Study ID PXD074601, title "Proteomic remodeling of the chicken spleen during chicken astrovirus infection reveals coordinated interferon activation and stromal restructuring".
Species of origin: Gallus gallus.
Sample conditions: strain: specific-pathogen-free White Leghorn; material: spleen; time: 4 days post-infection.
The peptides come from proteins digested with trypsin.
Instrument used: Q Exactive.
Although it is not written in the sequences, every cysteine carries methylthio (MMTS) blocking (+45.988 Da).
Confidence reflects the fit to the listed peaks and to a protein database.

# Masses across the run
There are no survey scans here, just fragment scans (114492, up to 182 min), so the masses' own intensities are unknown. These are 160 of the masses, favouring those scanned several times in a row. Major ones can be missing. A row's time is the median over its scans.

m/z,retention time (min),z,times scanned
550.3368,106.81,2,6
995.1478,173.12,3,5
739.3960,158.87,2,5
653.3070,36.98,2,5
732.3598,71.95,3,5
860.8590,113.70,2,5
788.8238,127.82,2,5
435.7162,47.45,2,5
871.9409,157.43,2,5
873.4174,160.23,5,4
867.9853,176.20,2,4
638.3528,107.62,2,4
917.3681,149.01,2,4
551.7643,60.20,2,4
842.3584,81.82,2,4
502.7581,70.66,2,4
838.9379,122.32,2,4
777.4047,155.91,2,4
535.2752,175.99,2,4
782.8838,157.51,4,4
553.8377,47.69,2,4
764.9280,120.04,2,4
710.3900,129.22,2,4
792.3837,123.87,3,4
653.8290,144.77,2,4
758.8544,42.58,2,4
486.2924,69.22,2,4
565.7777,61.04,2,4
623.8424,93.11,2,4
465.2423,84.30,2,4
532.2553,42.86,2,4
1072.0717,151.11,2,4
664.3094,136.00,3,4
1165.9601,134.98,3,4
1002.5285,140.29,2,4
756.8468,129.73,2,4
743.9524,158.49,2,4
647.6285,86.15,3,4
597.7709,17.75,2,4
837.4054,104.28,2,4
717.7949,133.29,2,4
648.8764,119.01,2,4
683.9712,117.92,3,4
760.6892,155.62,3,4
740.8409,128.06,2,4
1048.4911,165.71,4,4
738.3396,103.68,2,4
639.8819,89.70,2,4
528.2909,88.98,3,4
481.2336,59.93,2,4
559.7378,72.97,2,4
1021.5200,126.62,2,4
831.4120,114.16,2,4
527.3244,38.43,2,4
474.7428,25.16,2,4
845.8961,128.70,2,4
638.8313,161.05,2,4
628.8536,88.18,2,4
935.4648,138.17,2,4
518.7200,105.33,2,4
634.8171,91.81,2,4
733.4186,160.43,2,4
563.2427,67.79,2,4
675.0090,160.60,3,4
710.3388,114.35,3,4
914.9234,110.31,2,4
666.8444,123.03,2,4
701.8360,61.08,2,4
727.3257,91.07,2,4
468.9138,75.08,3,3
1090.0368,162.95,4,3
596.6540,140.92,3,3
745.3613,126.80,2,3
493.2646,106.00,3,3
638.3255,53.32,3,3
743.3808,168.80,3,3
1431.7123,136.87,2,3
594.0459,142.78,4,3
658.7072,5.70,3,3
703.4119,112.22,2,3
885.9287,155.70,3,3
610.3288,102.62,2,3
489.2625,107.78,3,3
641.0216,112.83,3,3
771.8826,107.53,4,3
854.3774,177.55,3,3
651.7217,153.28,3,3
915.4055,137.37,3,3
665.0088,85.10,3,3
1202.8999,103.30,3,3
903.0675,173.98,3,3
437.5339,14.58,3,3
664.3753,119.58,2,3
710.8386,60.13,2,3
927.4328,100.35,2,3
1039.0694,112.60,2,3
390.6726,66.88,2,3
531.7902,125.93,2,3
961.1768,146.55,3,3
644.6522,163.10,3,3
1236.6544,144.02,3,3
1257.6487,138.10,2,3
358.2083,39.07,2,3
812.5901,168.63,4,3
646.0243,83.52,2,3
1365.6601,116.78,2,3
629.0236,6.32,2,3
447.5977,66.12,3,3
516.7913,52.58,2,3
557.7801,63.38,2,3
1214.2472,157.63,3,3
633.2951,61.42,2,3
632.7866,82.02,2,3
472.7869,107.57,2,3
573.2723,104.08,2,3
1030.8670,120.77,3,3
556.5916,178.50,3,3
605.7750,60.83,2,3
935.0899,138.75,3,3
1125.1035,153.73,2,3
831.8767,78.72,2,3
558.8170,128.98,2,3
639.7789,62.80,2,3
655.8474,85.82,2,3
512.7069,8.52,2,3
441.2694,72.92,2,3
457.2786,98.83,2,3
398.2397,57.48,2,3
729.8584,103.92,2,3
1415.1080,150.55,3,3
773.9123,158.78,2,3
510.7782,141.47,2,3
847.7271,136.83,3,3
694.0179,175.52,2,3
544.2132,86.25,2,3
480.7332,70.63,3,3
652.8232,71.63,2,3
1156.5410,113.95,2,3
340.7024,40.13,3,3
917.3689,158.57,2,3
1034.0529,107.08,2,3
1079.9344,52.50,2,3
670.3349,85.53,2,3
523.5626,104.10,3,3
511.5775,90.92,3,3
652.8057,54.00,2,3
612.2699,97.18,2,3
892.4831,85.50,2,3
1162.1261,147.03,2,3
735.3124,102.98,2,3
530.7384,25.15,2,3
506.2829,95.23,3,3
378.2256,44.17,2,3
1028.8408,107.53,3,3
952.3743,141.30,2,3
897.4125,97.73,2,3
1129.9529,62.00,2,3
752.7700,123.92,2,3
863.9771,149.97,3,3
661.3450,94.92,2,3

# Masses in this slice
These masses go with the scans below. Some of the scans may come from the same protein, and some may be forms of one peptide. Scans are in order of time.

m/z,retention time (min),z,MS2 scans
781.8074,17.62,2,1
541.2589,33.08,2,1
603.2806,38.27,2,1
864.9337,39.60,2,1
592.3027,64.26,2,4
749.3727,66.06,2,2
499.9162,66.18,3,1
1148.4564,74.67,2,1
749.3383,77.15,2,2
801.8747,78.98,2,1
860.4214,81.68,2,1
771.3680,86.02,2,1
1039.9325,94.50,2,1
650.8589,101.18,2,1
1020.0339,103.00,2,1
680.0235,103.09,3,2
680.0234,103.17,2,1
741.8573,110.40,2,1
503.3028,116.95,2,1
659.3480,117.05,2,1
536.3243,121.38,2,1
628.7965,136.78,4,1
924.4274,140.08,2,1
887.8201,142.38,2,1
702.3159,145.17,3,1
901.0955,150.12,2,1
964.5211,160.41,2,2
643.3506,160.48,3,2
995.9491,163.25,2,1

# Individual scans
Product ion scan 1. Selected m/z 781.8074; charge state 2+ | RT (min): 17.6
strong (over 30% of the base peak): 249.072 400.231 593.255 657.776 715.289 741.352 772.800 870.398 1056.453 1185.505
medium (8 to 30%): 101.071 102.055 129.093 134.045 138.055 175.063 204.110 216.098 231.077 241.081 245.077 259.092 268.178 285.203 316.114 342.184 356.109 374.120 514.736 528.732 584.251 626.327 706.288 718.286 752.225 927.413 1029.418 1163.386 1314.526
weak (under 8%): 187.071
Fragment annotation: 102.055: imm(E), 134.045: y1, 187.071: int(EG), 241.081: int(EE-H2O), 245.077: int(ED), 249.072: y2, 259.092: int(EE), 268.178: b2-NH3, 285.203: b2, 316.114: int(EGE), 356.109: int(EDE-H2O), 374.120: int(EDE), 400.231: b3, 528.732: b9++, 584.251: b10-H2O++, 593.255: b10++, 626.327: b5, 657.776: b11++, 706.288: b12-H2O++, 715.289: b12++, 741.352: b6, 772.800: p-H2O++, 870.398: b7, 927.413: b8, 1056.453: b9, 1163.386: y10, 1185.505: b10
ID: KRDPEDEGEEEDD [very strong]

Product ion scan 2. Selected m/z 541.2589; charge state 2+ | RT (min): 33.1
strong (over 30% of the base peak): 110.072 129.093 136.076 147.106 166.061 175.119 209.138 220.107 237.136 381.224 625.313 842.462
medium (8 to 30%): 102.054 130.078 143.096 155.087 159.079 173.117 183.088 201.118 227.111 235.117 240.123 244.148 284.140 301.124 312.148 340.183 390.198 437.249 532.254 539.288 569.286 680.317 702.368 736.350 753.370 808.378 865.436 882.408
Fragment annotation: 102.054: imm(E), 136.076: imm(Y), 175.119: y1, 437.249: y3, 532.254: p-H2O++, 625.313: y5, 736.350: y6-NH3, 753.370: y6, 882.408: y7
ID: QAEQGMYVR [very strong]

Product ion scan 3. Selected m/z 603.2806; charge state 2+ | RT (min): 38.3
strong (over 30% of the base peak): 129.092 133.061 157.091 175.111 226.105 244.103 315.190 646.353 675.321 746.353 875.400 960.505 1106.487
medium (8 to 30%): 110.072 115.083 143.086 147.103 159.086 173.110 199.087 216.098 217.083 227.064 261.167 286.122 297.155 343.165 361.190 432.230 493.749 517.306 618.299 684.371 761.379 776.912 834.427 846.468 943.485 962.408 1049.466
Fragment annotation: 618.299: y5, 675.321: y6, 746.353: y7, 875.400: y8, 1049.466: y10, 1106.487: y11
ID: VGSSEAGGEAWR [very strong]
Probably co-isolated: DQNTVETLQR, charge 2, m/z 602.30; its peaks: 517.306: y4, 646.353: y5, 846.468: y7, 960.505: y8

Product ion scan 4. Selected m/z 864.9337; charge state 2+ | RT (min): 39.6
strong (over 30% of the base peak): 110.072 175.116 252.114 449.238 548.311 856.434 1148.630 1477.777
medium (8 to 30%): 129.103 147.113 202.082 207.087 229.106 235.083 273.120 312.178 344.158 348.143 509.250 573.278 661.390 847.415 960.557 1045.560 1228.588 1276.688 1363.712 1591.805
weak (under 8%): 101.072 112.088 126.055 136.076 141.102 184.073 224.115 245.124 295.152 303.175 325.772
Fragment annotation: 101.072: imm(Q), 110.072: imm(H), 112.088: imm(R-NH3), 175.116: y1, 184.073: int(NS-H2O), 202.082: int(NS), 224.115: a2, 235.083: b2-NH3, 252.114: b2, 295.152: y2-NH3, 312.178: y2, 348.143: b3-H2O, 449.238: y3, 548.311: y4, 661.390: y5, 856.434: p-NH3++, 960.557: y7, 1148.630: y9, 1276.688: y10, 1363.712: y11, 1477.777: y12, 1591.805: y13
ID: HNNSQSTWIIVHHR [very strong]

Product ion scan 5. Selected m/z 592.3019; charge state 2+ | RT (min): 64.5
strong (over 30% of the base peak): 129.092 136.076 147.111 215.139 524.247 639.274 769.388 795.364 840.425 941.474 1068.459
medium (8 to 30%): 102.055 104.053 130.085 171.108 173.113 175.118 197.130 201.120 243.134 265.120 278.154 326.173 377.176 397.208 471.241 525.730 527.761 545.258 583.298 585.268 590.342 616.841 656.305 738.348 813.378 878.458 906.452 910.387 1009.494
Fragment annotation: 102.055: a1, 136.076: imm(Y), 175.118: y1, 215.139: a2, 243.134: b2, 265.120: int(TY), 326.173: b3-H2O, 377.176: y3, 397.208: b4-H2O, 471.241: y8++, 583.298: p-H2O++, 769.388: y6, 840.425: y7, 941.474: y8, 1009.494: b9
ID: ELTATYKSDR [very strong]

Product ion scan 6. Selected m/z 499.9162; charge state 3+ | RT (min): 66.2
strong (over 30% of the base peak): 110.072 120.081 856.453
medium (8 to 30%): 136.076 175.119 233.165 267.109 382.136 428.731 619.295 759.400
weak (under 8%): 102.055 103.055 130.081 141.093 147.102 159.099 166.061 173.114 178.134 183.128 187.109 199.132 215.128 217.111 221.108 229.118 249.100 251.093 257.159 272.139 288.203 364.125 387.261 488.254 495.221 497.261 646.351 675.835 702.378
Fragment annotation: 102.055: imm(E), 110.072: imm(H), 120.081: imm(F), 175.119: y1, 229.118: int(LD), 233.165: a2, 249.100: int(EH-H2O), 267.109: int(EH), 288.203: y2, 364.125: int(DEH-H2O), 382.136: int(DEH), 428.731: y8++, 488.254: y9-H2O++, 495.221: int(LDEH), 497.261: y9++, 619.295: y11++, 675.835: y12++, 702.378: y6, 759.400: y7, 856.453: y8
ID: FLDEHPGGEEVLR [very strong]

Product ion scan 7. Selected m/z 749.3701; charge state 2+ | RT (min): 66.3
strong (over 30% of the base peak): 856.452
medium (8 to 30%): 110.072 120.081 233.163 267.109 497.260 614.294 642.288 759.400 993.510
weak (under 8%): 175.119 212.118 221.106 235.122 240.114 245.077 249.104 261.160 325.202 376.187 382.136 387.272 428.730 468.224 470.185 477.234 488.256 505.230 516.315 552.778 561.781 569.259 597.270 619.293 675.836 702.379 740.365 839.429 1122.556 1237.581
The same neutral mass as scan 6, in a different charge state and at about the same time. Shared peaks include scan 6's y1, y6, y7, y8, y8++, y9++, y11++ and y12++.
Fragment annotation: 110.072: imm(H), 120.081: imm(F), 175.119: y1, 233.163: a2, 245.077: int(DE), 261.160: b2, 267.109: int(EH), 376.187: b3, 382.136: int(DEH), 387.272: y3, 428.730: y8++, 470.185: int(PGGEE), 477.234: a4, 488.256: y9-H2O++, 497.260: y9++, 505.230: b4, 516.315: y4, 552.778: y10-H2O++, 561.781: y10++, 569.259: int(PGGEEV), 614.294: a5, 619.293: y11++, 642.288: b5, 675.836: y12++, 702.379: y6, 740.365: p-H2O++, 759.400: y7, 839.429: y8-NH3, 856.452: y8, 993.510: y9, 1122.556: y10, 1237.581: y11
ID: FLDEHPGGEEVLR [very strong]

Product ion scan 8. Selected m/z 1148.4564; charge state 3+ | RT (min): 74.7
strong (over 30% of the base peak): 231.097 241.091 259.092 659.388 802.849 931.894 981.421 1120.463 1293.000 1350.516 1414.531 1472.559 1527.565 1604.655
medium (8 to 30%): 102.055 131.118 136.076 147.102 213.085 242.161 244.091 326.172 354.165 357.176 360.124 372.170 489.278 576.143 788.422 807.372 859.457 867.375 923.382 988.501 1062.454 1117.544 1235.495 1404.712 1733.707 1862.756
Fragment annotation: 102.055: a1, 136.076: imm(Y), 231.097: a2, 244.091: int(QD), 259.092: b2, 354.165: b3-H2O, 357.176: int(IQD), 372.170: b3, 489.278: y4, 659.388: y6, 788.422: y7, 802.849: y15++, 859.457: y8, 867.375: y16++, 923.382: y17-NH3++, 931.894: y17++, 981.421: y18++, 988.501: y9, 1117.544: y10, 1120.463: y20++, 1235.495: y22++, 1293.000: y23++, 1350.516: y24++, 1472.559: y26++, 1527.565: y27-H2O++, 1733.707: y16, 1862.756: y17
ID: EEIQDEDDDDDYVEEGGDEEEEAEGIRGEK [very strong]

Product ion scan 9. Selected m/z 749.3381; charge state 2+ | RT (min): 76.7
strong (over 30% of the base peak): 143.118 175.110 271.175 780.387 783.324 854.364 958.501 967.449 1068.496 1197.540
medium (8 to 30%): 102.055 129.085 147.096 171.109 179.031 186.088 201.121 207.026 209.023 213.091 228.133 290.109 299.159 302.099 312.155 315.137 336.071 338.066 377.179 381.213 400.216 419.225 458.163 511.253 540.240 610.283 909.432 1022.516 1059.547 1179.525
Fragment annotation: 102.055: imm(E), 381.213: y3, 610.283: y5, 780.387: y7, 909.432: y8, 1022.516: y9
ID: SSN[Deamidated]GEIEGLNDSFK [strong]

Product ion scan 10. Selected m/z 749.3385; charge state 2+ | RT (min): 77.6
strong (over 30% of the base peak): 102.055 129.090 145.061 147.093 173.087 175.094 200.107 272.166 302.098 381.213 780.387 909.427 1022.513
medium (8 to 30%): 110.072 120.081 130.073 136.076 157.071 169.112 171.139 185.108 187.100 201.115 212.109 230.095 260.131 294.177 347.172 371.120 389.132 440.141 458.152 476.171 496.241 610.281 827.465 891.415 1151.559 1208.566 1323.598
The same precursor as scan 9. Recurring here: scan 9's y3, y5, y7, y8 and y9.
Fragment annotation: 102.055: imm(E), 120.081: imm(F), 294.177: y2, 302.098: int(N[Deamidated]GE), 381.213: y3, 389.132: int(SN[Deamidated]GE), 458.152: b5-H2O, 476.171: b5, 496.241: y4, 610.281: y5, 780.387: y7, 891.415: y8-H2O, 909.427: y8, 1022.513: y9, 1151.559: y10, 1208.566: y11, 1323.598: y12
ID: SSN[Deamidated]GEIEGLNDSFK [very strong]

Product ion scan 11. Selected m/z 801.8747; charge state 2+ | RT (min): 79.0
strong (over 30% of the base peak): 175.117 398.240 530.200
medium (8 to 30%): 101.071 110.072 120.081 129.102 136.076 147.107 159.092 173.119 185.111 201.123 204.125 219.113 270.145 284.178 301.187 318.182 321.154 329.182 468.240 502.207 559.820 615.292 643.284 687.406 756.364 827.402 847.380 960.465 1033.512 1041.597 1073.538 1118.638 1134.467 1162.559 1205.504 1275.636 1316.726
Fragment annotation: 110.072: imm(H), 129.102: y1-H2O, 136.076: imm(Y), 301.187: y3, 398.240: y4, 502.207: a4, 530.200: b4, 615.292: a5, 643.284: b5, 756.364: b6, 827.402: b7, 847.380: y9, 960.465: y10, 1073.538: y11, 1134.467: b10, 1205.504: b11
ID: NYDHILATGCAPPGK [very strong]
Probably co-isolated: TVQIEASTVEIEER, charge 2, m/z 802.41; its peaks: 175.117: y1, 201.123: b2, 329.182: b3, 1033.512: y9, 1162.559: y10, 1275.636: y11

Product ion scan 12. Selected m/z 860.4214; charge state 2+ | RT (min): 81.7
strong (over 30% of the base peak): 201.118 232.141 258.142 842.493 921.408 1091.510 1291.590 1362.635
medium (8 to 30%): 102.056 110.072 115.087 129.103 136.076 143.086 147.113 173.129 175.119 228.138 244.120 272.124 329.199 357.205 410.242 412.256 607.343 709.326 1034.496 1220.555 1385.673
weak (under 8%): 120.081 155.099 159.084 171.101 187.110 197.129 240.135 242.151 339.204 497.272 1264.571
Fragment annotation: 102.056: imm(E), 136.076: imm(Y), 173.129: a2, 175.119: y1, 232.141: y2, 240.135: b3-H2O, 242.151: int(VAA), 258.142: b3, 272.124: int(AAE), 339.204: b4-H2O, 410.242: b5-H2O, 709.326: y6, 921.408: y8, 1034.496: y9, 1091.510: y10, 1220.555: y11, 1291.590: y12, 1362.635: y13
ID: SLGVAAEGLPDQYADGR picked at isotope +1 [very strong]

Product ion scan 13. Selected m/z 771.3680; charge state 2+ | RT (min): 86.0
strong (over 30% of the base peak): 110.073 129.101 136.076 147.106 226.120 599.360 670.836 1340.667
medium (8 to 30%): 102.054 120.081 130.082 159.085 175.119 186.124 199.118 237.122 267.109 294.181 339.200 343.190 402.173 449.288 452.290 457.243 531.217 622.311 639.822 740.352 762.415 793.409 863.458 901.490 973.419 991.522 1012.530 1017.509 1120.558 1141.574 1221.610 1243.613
Fragment annotation: 102.054: imm(E), 136.076: imm(Y), 175.119: y1, 762.415: y6, 863.458: y7, 991.522: y8, 1120.558: y9, 1221.610: y10
ID: GCLTEQTYPEVVR picked at isotope +1 [strong]

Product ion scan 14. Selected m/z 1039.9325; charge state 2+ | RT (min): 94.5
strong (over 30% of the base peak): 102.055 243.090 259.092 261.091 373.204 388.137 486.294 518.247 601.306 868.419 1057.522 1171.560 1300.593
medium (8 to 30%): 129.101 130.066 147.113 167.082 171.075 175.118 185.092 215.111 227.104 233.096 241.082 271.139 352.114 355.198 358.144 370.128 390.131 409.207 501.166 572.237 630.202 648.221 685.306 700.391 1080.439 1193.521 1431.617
Fragment annotation: 102.055: a1, 129.101: y1-H2O, 147.113: y1, 227.104: int(PE), 233.096: a2, 241.082: int(EE-H2O), 259.092: int(EE), 261.091: b2, 355.198: y3-H2O, 358.144: int(PEM), 373.204: y3, 388.137: int(EEE), 390.131: b3, 486.294: y4, 501.166: b4-H2O, 572.237: int(PEMVD), 630.202: b5-H2O, 648.221: b5, 700.391: y6, 1057.522: y9, 1171.560: y10, 1300.593: y11
ID: EMEEEMENPEMVDLPEK [very strong]

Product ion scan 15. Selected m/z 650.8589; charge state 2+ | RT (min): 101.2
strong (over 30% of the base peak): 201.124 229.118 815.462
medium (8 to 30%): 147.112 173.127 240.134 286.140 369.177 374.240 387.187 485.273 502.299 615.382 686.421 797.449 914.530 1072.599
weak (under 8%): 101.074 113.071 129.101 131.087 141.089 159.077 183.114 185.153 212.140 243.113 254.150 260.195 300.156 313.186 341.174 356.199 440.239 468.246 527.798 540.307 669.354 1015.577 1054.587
Fragment annotation: 129.101: y1-H2O, 147.112: y1, 159.077: int(GT), 201.124: a2, 229.118: b2, 260.195: y2, 286.140: b3, 300.156: int(VEA), 313.186: int(ALQ), 369.177: b4-H2O, 374.240: y3, 387.187: b4, 468.246: b5-H2O, 485.273: y4-NH3, 502.299: y4, 527.798: y10-H2O++, 615.382: y5, 686.421: y6, 797.449: y7-H2O, 815.462: y7, 914.530: y8, 1015.577: y9, 1054.587: y10-H2O, 1072.599: y10
ID: DLGTVEALQNLK [very strong]

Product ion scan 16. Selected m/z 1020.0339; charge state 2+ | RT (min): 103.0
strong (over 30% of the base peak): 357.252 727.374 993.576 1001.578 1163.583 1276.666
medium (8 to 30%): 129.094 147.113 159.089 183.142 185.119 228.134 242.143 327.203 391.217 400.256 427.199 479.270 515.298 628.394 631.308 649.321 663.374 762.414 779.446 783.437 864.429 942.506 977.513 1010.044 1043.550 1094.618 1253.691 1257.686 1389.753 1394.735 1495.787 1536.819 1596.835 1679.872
Fragment annotation: 147.113: y1, 515.298: y4, 631.308: b6-H2O, 649.321: b6, 727.374: y6, 864.429: y7, 977.513: y8, 1043.550: b10-H2O, 1163.583: y10, 1276.666: y11, 1389.753: y12, 1536.819: y13
ID: ALSETFIIGELHPDDRPK picked at isotope +1 [very strong]

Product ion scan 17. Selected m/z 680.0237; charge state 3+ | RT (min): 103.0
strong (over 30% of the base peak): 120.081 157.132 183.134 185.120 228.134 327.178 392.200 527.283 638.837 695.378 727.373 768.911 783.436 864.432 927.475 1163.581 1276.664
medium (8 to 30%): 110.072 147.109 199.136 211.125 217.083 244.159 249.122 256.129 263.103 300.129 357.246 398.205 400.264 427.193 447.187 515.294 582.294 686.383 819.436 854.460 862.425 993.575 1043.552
Fragment annotation: 110.072: imm(H), 120.081: imm(F), 157.132: a2, 217.083: int(SE), 249.122: int(TF), 400.264: y3, 515.294: y4, 582.294: y10++, 638.837: y11++, 695.378: y12++, 727.373: y6, 768.911: y13++, 819.436: y14++, 864.432: y7, 927.475: y16++, 1163.581: y10, 1276.664: y11
ID: ALSETFIIGELHPDDRPK [very strong]

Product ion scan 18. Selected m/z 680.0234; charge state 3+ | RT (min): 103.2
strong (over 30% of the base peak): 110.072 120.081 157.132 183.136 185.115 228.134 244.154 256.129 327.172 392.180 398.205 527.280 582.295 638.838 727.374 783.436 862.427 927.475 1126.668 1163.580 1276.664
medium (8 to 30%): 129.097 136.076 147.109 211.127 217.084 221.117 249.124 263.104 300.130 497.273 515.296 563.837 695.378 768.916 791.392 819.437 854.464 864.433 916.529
Same precursor as scan 17 and at about the same time. The peaks in common include scan 17's y10, y10++, y11, y11++, y12++, y13++, y14++ and y16++.
Fragment annotation: 110.072: imm(H), 120.081: imm(F), 157.132: a2, 515.296: y4, 582.295: y10++, 638.838: y11++, 695.378: y12++, 727.374: y6, 768.916: y13++, 819.437: y14++, 864.433: y7, 927.475: y16++, 1163.580: y10, 1276.664: y11
ID: ALSETFIIGELHPDDRPK [very strong]

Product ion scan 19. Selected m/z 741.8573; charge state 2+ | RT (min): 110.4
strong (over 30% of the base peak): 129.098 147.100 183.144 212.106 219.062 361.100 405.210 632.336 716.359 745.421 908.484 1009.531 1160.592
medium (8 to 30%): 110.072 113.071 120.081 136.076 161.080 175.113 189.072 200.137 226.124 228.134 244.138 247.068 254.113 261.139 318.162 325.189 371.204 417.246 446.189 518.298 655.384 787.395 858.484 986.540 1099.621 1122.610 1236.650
Fragment annotation: 136.076: imm(Y), 219.062: a2, 325.189: int(PNL), 361.100: b3, 405.210: y4, 518.298: y5, 632.336: y6, 745.421: y7, 908.484: y8, 1009.531: y9, 1122.610: y10, 1236.650: y11
ID: CPNLTYLNLSGNK [very strong]
Probably co-isolated: SSPLIQFNLLHSK, charge 2, m/z 742.42; its peaks: 371.204: y3, 858.484: y7, 986.540: y8, 1099.621: y9

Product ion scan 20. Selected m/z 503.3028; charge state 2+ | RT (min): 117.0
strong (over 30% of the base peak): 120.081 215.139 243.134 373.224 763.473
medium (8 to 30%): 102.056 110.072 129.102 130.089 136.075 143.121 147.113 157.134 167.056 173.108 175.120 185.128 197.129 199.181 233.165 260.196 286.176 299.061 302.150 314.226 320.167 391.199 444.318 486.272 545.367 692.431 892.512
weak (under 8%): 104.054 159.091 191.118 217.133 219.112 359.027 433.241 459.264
Fragment annotation: 102.056: imm(E), 120.081: imm(F), 129.102: y1-H2O, 130.089: y1-NH3, 147.113: y1, 157.134: int(AL-CO), 185.128: int(AL), 191.118: int(AF-CO), 215.139: a2, 219.112: int(AF), 243.134: b2, 260.196: y2, 286.176: a3, 391.199: int(AFTA), 433.241: int(FTAL), 444.318: y4, 545.367: y5, 692.431: y6, 763.473: y7, 892.512: y8
ID: LEAFTALLK [very strong]

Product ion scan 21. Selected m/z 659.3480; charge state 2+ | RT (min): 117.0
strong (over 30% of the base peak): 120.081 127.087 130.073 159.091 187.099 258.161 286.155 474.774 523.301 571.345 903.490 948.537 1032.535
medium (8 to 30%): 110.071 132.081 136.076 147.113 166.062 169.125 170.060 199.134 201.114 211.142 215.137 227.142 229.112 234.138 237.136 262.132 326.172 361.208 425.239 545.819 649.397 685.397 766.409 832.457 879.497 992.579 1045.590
Fragment annotation: 120.081: imm(F), 147.113: y1, 159.091: imm(W), 258.161: a2, 286.155: b2, 361.208: y3, 425.239: int(PLVD), 571.345: y5, 832.457: y7, 903.490: y8, 1032.535: y9
ID: VWEAFNPLVDK [very strong]

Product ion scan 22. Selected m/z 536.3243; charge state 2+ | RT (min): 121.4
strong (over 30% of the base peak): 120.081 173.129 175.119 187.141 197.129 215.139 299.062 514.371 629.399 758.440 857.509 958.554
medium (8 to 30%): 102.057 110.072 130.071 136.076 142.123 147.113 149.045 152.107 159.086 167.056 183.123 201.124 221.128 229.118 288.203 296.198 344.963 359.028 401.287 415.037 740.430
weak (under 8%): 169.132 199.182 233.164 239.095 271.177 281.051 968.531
Fragment annotation: 173.129: int(TV-CO), 175.119: y1, 197.129: b2-H2O, 201.124: int(TV), 215.139: b2, 229.118: int(VE), 271.177: y2-NH3, 288.203: y2, 296.198: b3-H2O, 401.287: y3, 514.371: y4, 629.399: y5, 740.430: y6-H2O, 758.440: y6, 857.509: y7, 958.554: y8
ID: LTVEDIILR [very strong]

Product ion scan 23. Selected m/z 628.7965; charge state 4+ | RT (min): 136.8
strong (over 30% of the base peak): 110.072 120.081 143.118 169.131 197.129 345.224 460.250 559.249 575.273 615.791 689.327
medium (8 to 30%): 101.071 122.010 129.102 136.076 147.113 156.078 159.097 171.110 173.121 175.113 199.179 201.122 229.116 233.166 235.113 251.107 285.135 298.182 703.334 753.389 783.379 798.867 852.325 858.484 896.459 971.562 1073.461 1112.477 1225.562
Fragment annotation: 101.071: imm(Q), 110.072: imm(H), 120.081: imm(F), 143.118: a2, 169.131: int(PV-CO), 171.110: b2, 197.129: int(PV), 201.122: int(VT), 229.116: int(EV), 345.224: y3, 460.250: y4, 575.273: y5, 703.334: y6, 798.867: y13++, 852.325: y7, 1073.461: y18++, 1112.477: y9, 1225.562: y10
ID: GIPVTCEVAPHHLFLCQDDLGR [strong]

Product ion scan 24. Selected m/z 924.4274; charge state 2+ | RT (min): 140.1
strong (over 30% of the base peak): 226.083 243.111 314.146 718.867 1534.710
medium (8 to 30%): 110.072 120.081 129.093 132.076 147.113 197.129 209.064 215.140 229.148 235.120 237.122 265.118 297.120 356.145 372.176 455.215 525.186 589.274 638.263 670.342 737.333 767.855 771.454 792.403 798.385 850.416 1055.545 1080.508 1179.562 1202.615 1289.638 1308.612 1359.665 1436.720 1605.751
Fragment annotation: 147.113: y1, 226.083: b2-NH3, 243.111: b2, 297.120: b3-NH3, 314.146: b3, 356.145: int(PEE), 455.215: int(PEEV), 638.263: y5, 737.333: y6, 767.855: y13++, 850.416: y7, 1080.508: y9, 1179.562: y10, 1308.612: y11, 1534.710: y13, 1605.751: y14
ID: NQAPEEVTELVLDNCK [very strong]

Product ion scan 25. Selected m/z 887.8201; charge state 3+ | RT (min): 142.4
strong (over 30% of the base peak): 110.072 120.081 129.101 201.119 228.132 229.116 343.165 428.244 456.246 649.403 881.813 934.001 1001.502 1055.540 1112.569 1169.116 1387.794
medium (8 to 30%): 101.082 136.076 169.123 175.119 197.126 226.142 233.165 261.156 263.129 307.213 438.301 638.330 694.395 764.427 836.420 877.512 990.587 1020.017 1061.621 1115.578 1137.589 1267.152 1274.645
Fragment annotation: 110.072: imm(H), 120.081: imm(F), 175.119: y1, 197.126: int(PV), 228.132: int(IN), 229.116: int(LD), 233.165: int(IF-CO), 261.156: int(IF), 307.213: b3-H2O, 438.301: b4, 649.403: y5, 694.395: y12++, 764.427: y6, 836.420: b17++, 877.512: y7, 881.813: p-H2O+++, 934.001: y17++, 990.587: y8, 1020.017: y19++, 1055.540: y20++, 1061.621: y9, 1112.569: y21++, 1137.589: b12, 1169.116: y22++, 1267.152: y24++, 1274.645: b13, 1387.794: y12
ID: KPVINAGDGVGEHPTQALLDIFTIR [very strong]

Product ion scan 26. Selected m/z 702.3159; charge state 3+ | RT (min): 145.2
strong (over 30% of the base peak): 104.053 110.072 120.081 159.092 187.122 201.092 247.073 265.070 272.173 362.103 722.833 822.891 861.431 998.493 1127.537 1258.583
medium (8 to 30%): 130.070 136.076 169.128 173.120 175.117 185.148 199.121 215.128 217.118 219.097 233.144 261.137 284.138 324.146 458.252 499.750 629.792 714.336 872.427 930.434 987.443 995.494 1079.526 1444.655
Fragment annotation: 104.053: imm(M), 110.072: imm(H), 120.081: imm(F), 159.092: imm(W), 175.117: y1, 247.073: b2, 272.173: y2, 284.138: int(WP), 362.103: b3, 458.252: y3, 499.750: y7++, 629.792: y9++, 722.833: y10++, 822.891: y12++, 861.431: y6, 872.427: y13++, 987.443: y15++, 998.493: y7, 1127.537: y8, 1258.583: y9, 1444.655: y10
ID: MDDVSLWMEHFQQWPR [very strong]

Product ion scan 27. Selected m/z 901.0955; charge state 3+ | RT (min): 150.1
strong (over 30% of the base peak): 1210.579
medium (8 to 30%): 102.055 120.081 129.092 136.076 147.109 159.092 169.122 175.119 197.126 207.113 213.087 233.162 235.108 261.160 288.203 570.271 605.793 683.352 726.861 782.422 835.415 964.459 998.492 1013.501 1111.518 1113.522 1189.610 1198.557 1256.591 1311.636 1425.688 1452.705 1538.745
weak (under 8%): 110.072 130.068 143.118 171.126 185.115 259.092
Fragment annotation: 102.055: imm(E), 120.081: imm(F), 136.076: imm(Y), 143.118: a2, 175.119: y1, 213.087: int(PD), 259.092: int(EE), 570.271: y4, 605.793: y10++, 683.352: y5, 782.422: y6, 998.492: y8, 1113.522: y9, 1210.579: y10, 1256.591: y22-H2O++
ID: GISQEEFGSIEEALPDTDVLYMTR picked at isotope +1 [strong]

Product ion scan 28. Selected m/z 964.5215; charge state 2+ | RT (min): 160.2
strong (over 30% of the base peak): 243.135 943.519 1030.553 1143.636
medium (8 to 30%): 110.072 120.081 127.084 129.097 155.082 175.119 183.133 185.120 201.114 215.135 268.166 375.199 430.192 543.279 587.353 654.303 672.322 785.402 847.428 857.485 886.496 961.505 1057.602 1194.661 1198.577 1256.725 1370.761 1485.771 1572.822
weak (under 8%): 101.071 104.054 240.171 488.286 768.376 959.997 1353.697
Fragment annotation: 175.119: y1, 215.135: a2, 243.135: b2, 375.199: y3, 430.192: int(LSDN), 488.286: y4, 587.353: y5, 654.303: b6-H2O, 672.322: b6, 768.376: b7-NH3, 785.402: b7, 886.496: y8, 943.519: y9, 1030.553: y10, 1143.636: y11, 1256.725: y12, 1370.761: y13, 1485.771: y14, 1572.822: y15
ID: LELSDNIISGGLEVLAER [very strong]

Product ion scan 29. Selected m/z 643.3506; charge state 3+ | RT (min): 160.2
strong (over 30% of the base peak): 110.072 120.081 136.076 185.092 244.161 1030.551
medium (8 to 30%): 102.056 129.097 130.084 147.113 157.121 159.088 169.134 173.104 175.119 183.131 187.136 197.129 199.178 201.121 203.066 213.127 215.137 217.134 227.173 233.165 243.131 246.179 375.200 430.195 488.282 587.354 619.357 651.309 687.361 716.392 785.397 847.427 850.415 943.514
Same neutral mass as scan 28, at another charge and at about the same time. Shared peaks include that scan's b2, b7, y1, y3, y4, y5, y9 and y10.
Fragment annotation: 102.056: imm(E), 175.119: y1, 215.137: a2, 243.131: b2, 375.200: y3, 430.195: int(LSDN), 488.282: y4, 587.354: y5, 716.392: y6, 785.397: b7, 943.514: y9, 1030.551: y10
ID: LELSDNIISGGLEVLAER [very strong]

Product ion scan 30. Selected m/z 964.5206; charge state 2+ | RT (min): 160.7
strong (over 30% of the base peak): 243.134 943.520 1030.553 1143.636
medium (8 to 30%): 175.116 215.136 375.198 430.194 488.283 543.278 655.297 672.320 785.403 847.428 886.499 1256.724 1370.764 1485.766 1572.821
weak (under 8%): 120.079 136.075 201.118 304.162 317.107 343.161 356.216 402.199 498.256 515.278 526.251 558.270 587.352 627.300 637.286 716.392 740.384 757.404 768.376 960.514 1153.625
The same precursor as scan 28. The peaks in common include that scan's y5, y8, y9, y10, y11, y12, y13 and y15.
Fragment annotation: 175.116: y1, 215.136: a2, 243.134: b2, 304.162: y2, 317.107: int(SDN), 343.161: int(DNI), 356.216: b3, 375.198: y3, 430.194: int(LSDN), 488.283: y4, 587.352: y5, 655.297: b6-NH3, 672.320: b6, 716.392: y6, 757.404: a7, 768.376: b7-NH3, 785.403: b7, 886.499: y8, 943.520: y9, 1030.553: y10, 1143.636: y11, 1256.724: y12, 1370.764: y13, 1572.821: y15
ID: LELSDNIISGGLEVLAER [very strong]

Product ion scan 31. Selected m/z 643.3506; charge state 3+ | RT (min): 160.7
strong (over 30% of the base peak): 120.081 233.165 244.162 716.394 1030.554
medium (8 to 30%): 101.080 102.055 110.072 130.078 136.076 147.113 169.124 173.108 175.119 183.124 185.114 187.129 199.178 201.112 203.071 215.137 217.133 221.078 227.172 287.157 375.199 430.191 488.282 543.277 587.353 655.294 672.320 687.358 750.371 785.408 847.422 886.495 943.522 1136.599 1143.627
Same precursor as scan 29. The peaks in common include scan 29's b7, y1, y3, y4, y5, y6, y9 and y10.
Fragment annotation: 102.055: imm(E), 175.119: y1, 215.137: a2, 375.199: y3, 430.191: int(LSDN), 488.282: y4, 587.353: y5, 655.294: b6-NH3, 672.320: b6, 716.394: y6, 785.408: b7, 886.495: y8, 943.522: y9, 1030.554: y10, 1143.627: y11
ID: LELSDNIISGGLEVLAER [very strong]

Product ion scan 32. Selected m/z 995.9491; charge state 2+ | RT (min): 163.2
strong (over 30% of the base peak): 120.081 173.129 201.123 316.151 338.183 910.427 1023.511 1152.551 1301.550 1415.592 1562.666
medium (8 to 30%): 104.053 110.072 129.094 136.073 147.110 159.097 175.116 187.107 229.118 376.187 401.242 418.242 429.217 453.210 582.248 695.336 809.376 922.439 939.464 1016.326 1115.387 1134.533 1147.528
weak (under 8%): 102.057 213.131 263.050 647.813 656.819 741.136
Fragment annotation: 120.081: imm(F), 173.129: a2, 175.116: y1, 201.123: b2, 229.118: int(LD), 316.151: b3, 338.183: y2, 376.187: int(DLF), 453.210: y3, 582.248: y4, 695.336: y5, 809.376: y6, 910.427: y7, 1023.511: y8, 1134.533: y9-H2O, 1152.551: y9, 1301.550: y10, 1415.592: y11, 1562.666: y12
ID: SLDLFNCEITNLEDYR [very strong]

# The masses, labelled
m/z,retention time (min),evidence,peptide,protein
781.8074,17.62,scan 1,KRDPEDEGEEEDD,ANP32E
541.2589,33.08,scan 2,QAEQGMYVR,CAD
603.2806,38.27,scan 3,VGSSEAGGEAWR,CYB5A
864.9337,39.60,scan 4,HNNSQSTWIIVHHR,CYB5A
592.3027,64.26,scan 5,ELTATYKSDR,PPP2R5E
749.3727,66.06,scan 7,FLDEHPGGEEVLR,CYB5A
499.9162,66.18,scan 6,FLDEHPGGEEVLR,CYB5A
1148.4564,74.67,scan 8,EEIQDEDDDDDYVEEGGDEEEEAEGIRGEK,ANP32E
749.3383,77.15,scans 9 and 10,SSN[Deamidated]GEIEGLNDSFK,ANP32E
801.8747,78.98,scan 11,NYDHILATGCAPPGK,GNMT
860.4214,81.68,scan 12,SLGVAAEGLPDQYADGR picked at isotope +1,GNMT
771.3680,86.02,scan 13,GCLTEQTYPEVVR picked at isotope +1,PPP2R5E
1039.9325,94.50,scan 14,EMEEEMENPEMVDLPEK,MTA1
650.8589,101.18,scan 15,DLGTVEALQNLK,ANP32E
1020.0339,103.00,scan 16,ALSETFIIGELHPDDRPK picked at isotope +1,CYB5A
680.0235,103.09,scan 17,ALSETFIIGELHPDDRPK,CYB5A
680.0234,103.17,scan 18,ALSETFIIGELHPDDRPK,CYB5A
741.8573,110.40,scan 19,CPNLTYLNLSGNK,ANP32E
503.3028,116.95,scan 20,LEAFTALLK,GNMT
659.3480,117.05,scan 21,VWEAFNPLVDK,MTA1
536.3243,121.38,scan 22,LTVEDIILR,CAD
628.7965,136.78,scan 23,GIPVTCEVAPHHLFLCQDDLGR,CAD
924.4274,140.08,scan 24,NQAPEEVTELVLDNCK,ANP32E
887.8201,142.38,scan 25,KPVINAGDGVGEHPTQALLDIFTIR,CAD
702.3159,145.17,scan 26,MDDVSLWMEHFQQWPR,CAD
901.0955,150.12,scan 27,GISQEEFGSIEEALPDTDVLYMTR picked at isotope +1,CAD
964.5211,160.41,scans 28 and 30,LELSDNIISGGLEVLAER,ANP32E
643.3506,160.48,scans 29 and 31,LELSDNIISGGLEVLAER,ANP32E
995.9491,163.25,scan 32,SLDLFNCEITNLEDYR,ANP32E

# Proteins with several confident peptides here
- Scans 1, 8, 9, 10, 15, 19, 24, 28, 29, 30, 31 and 32: 8 peptides of Acidic leucine-rich nuclear phosphoprotein 32 family member E (ANP32E, Q5F4A3). These scans cover residues 13-42, 69-99, 102-113, 117-132, 213-242 and 244-256 of its 256 residues.
- Scans 2, 22, 23, 25, 26 and 27: 6 peptides of Multifunctional protein CAD (CAD, A0A8V0Y085). These scans cover residues 1668-1683, 1731-1752, 1823-1831, 2171-2195, 2254-2277 and 2337-2345 of its 2356 residues.
- Scans 3, 4, 6, 7, 16, 17 and 18: 4 peptides of Cytochrome b5 (CYB5A, P00174). These scans cover residues 2-13, 25-38, 45-57 and 79-96 of its 138 residues.
- Scans 5 and 13: 2 peptides of Protein phosphatase 2 regulatory subunit B'epsilon (PPP2R5E, F1NLM6). These scans cover residues 105-117 and 424-433 of its 467 residues.
- Scans 11, 12 and 20: 3 peptides of Glycine N-methyltransferase (GNMT, A0A8V0Z8I0). These scans cover residues 10-26, 178-192 and 249-257 of its 294 residues.
- Scans 14 and 21: 2 peptides of Metastasis associated 1 (MTA1, A0A8V0YIL2). These scans cover residues 72-88 and 188-198 of its 701 residues.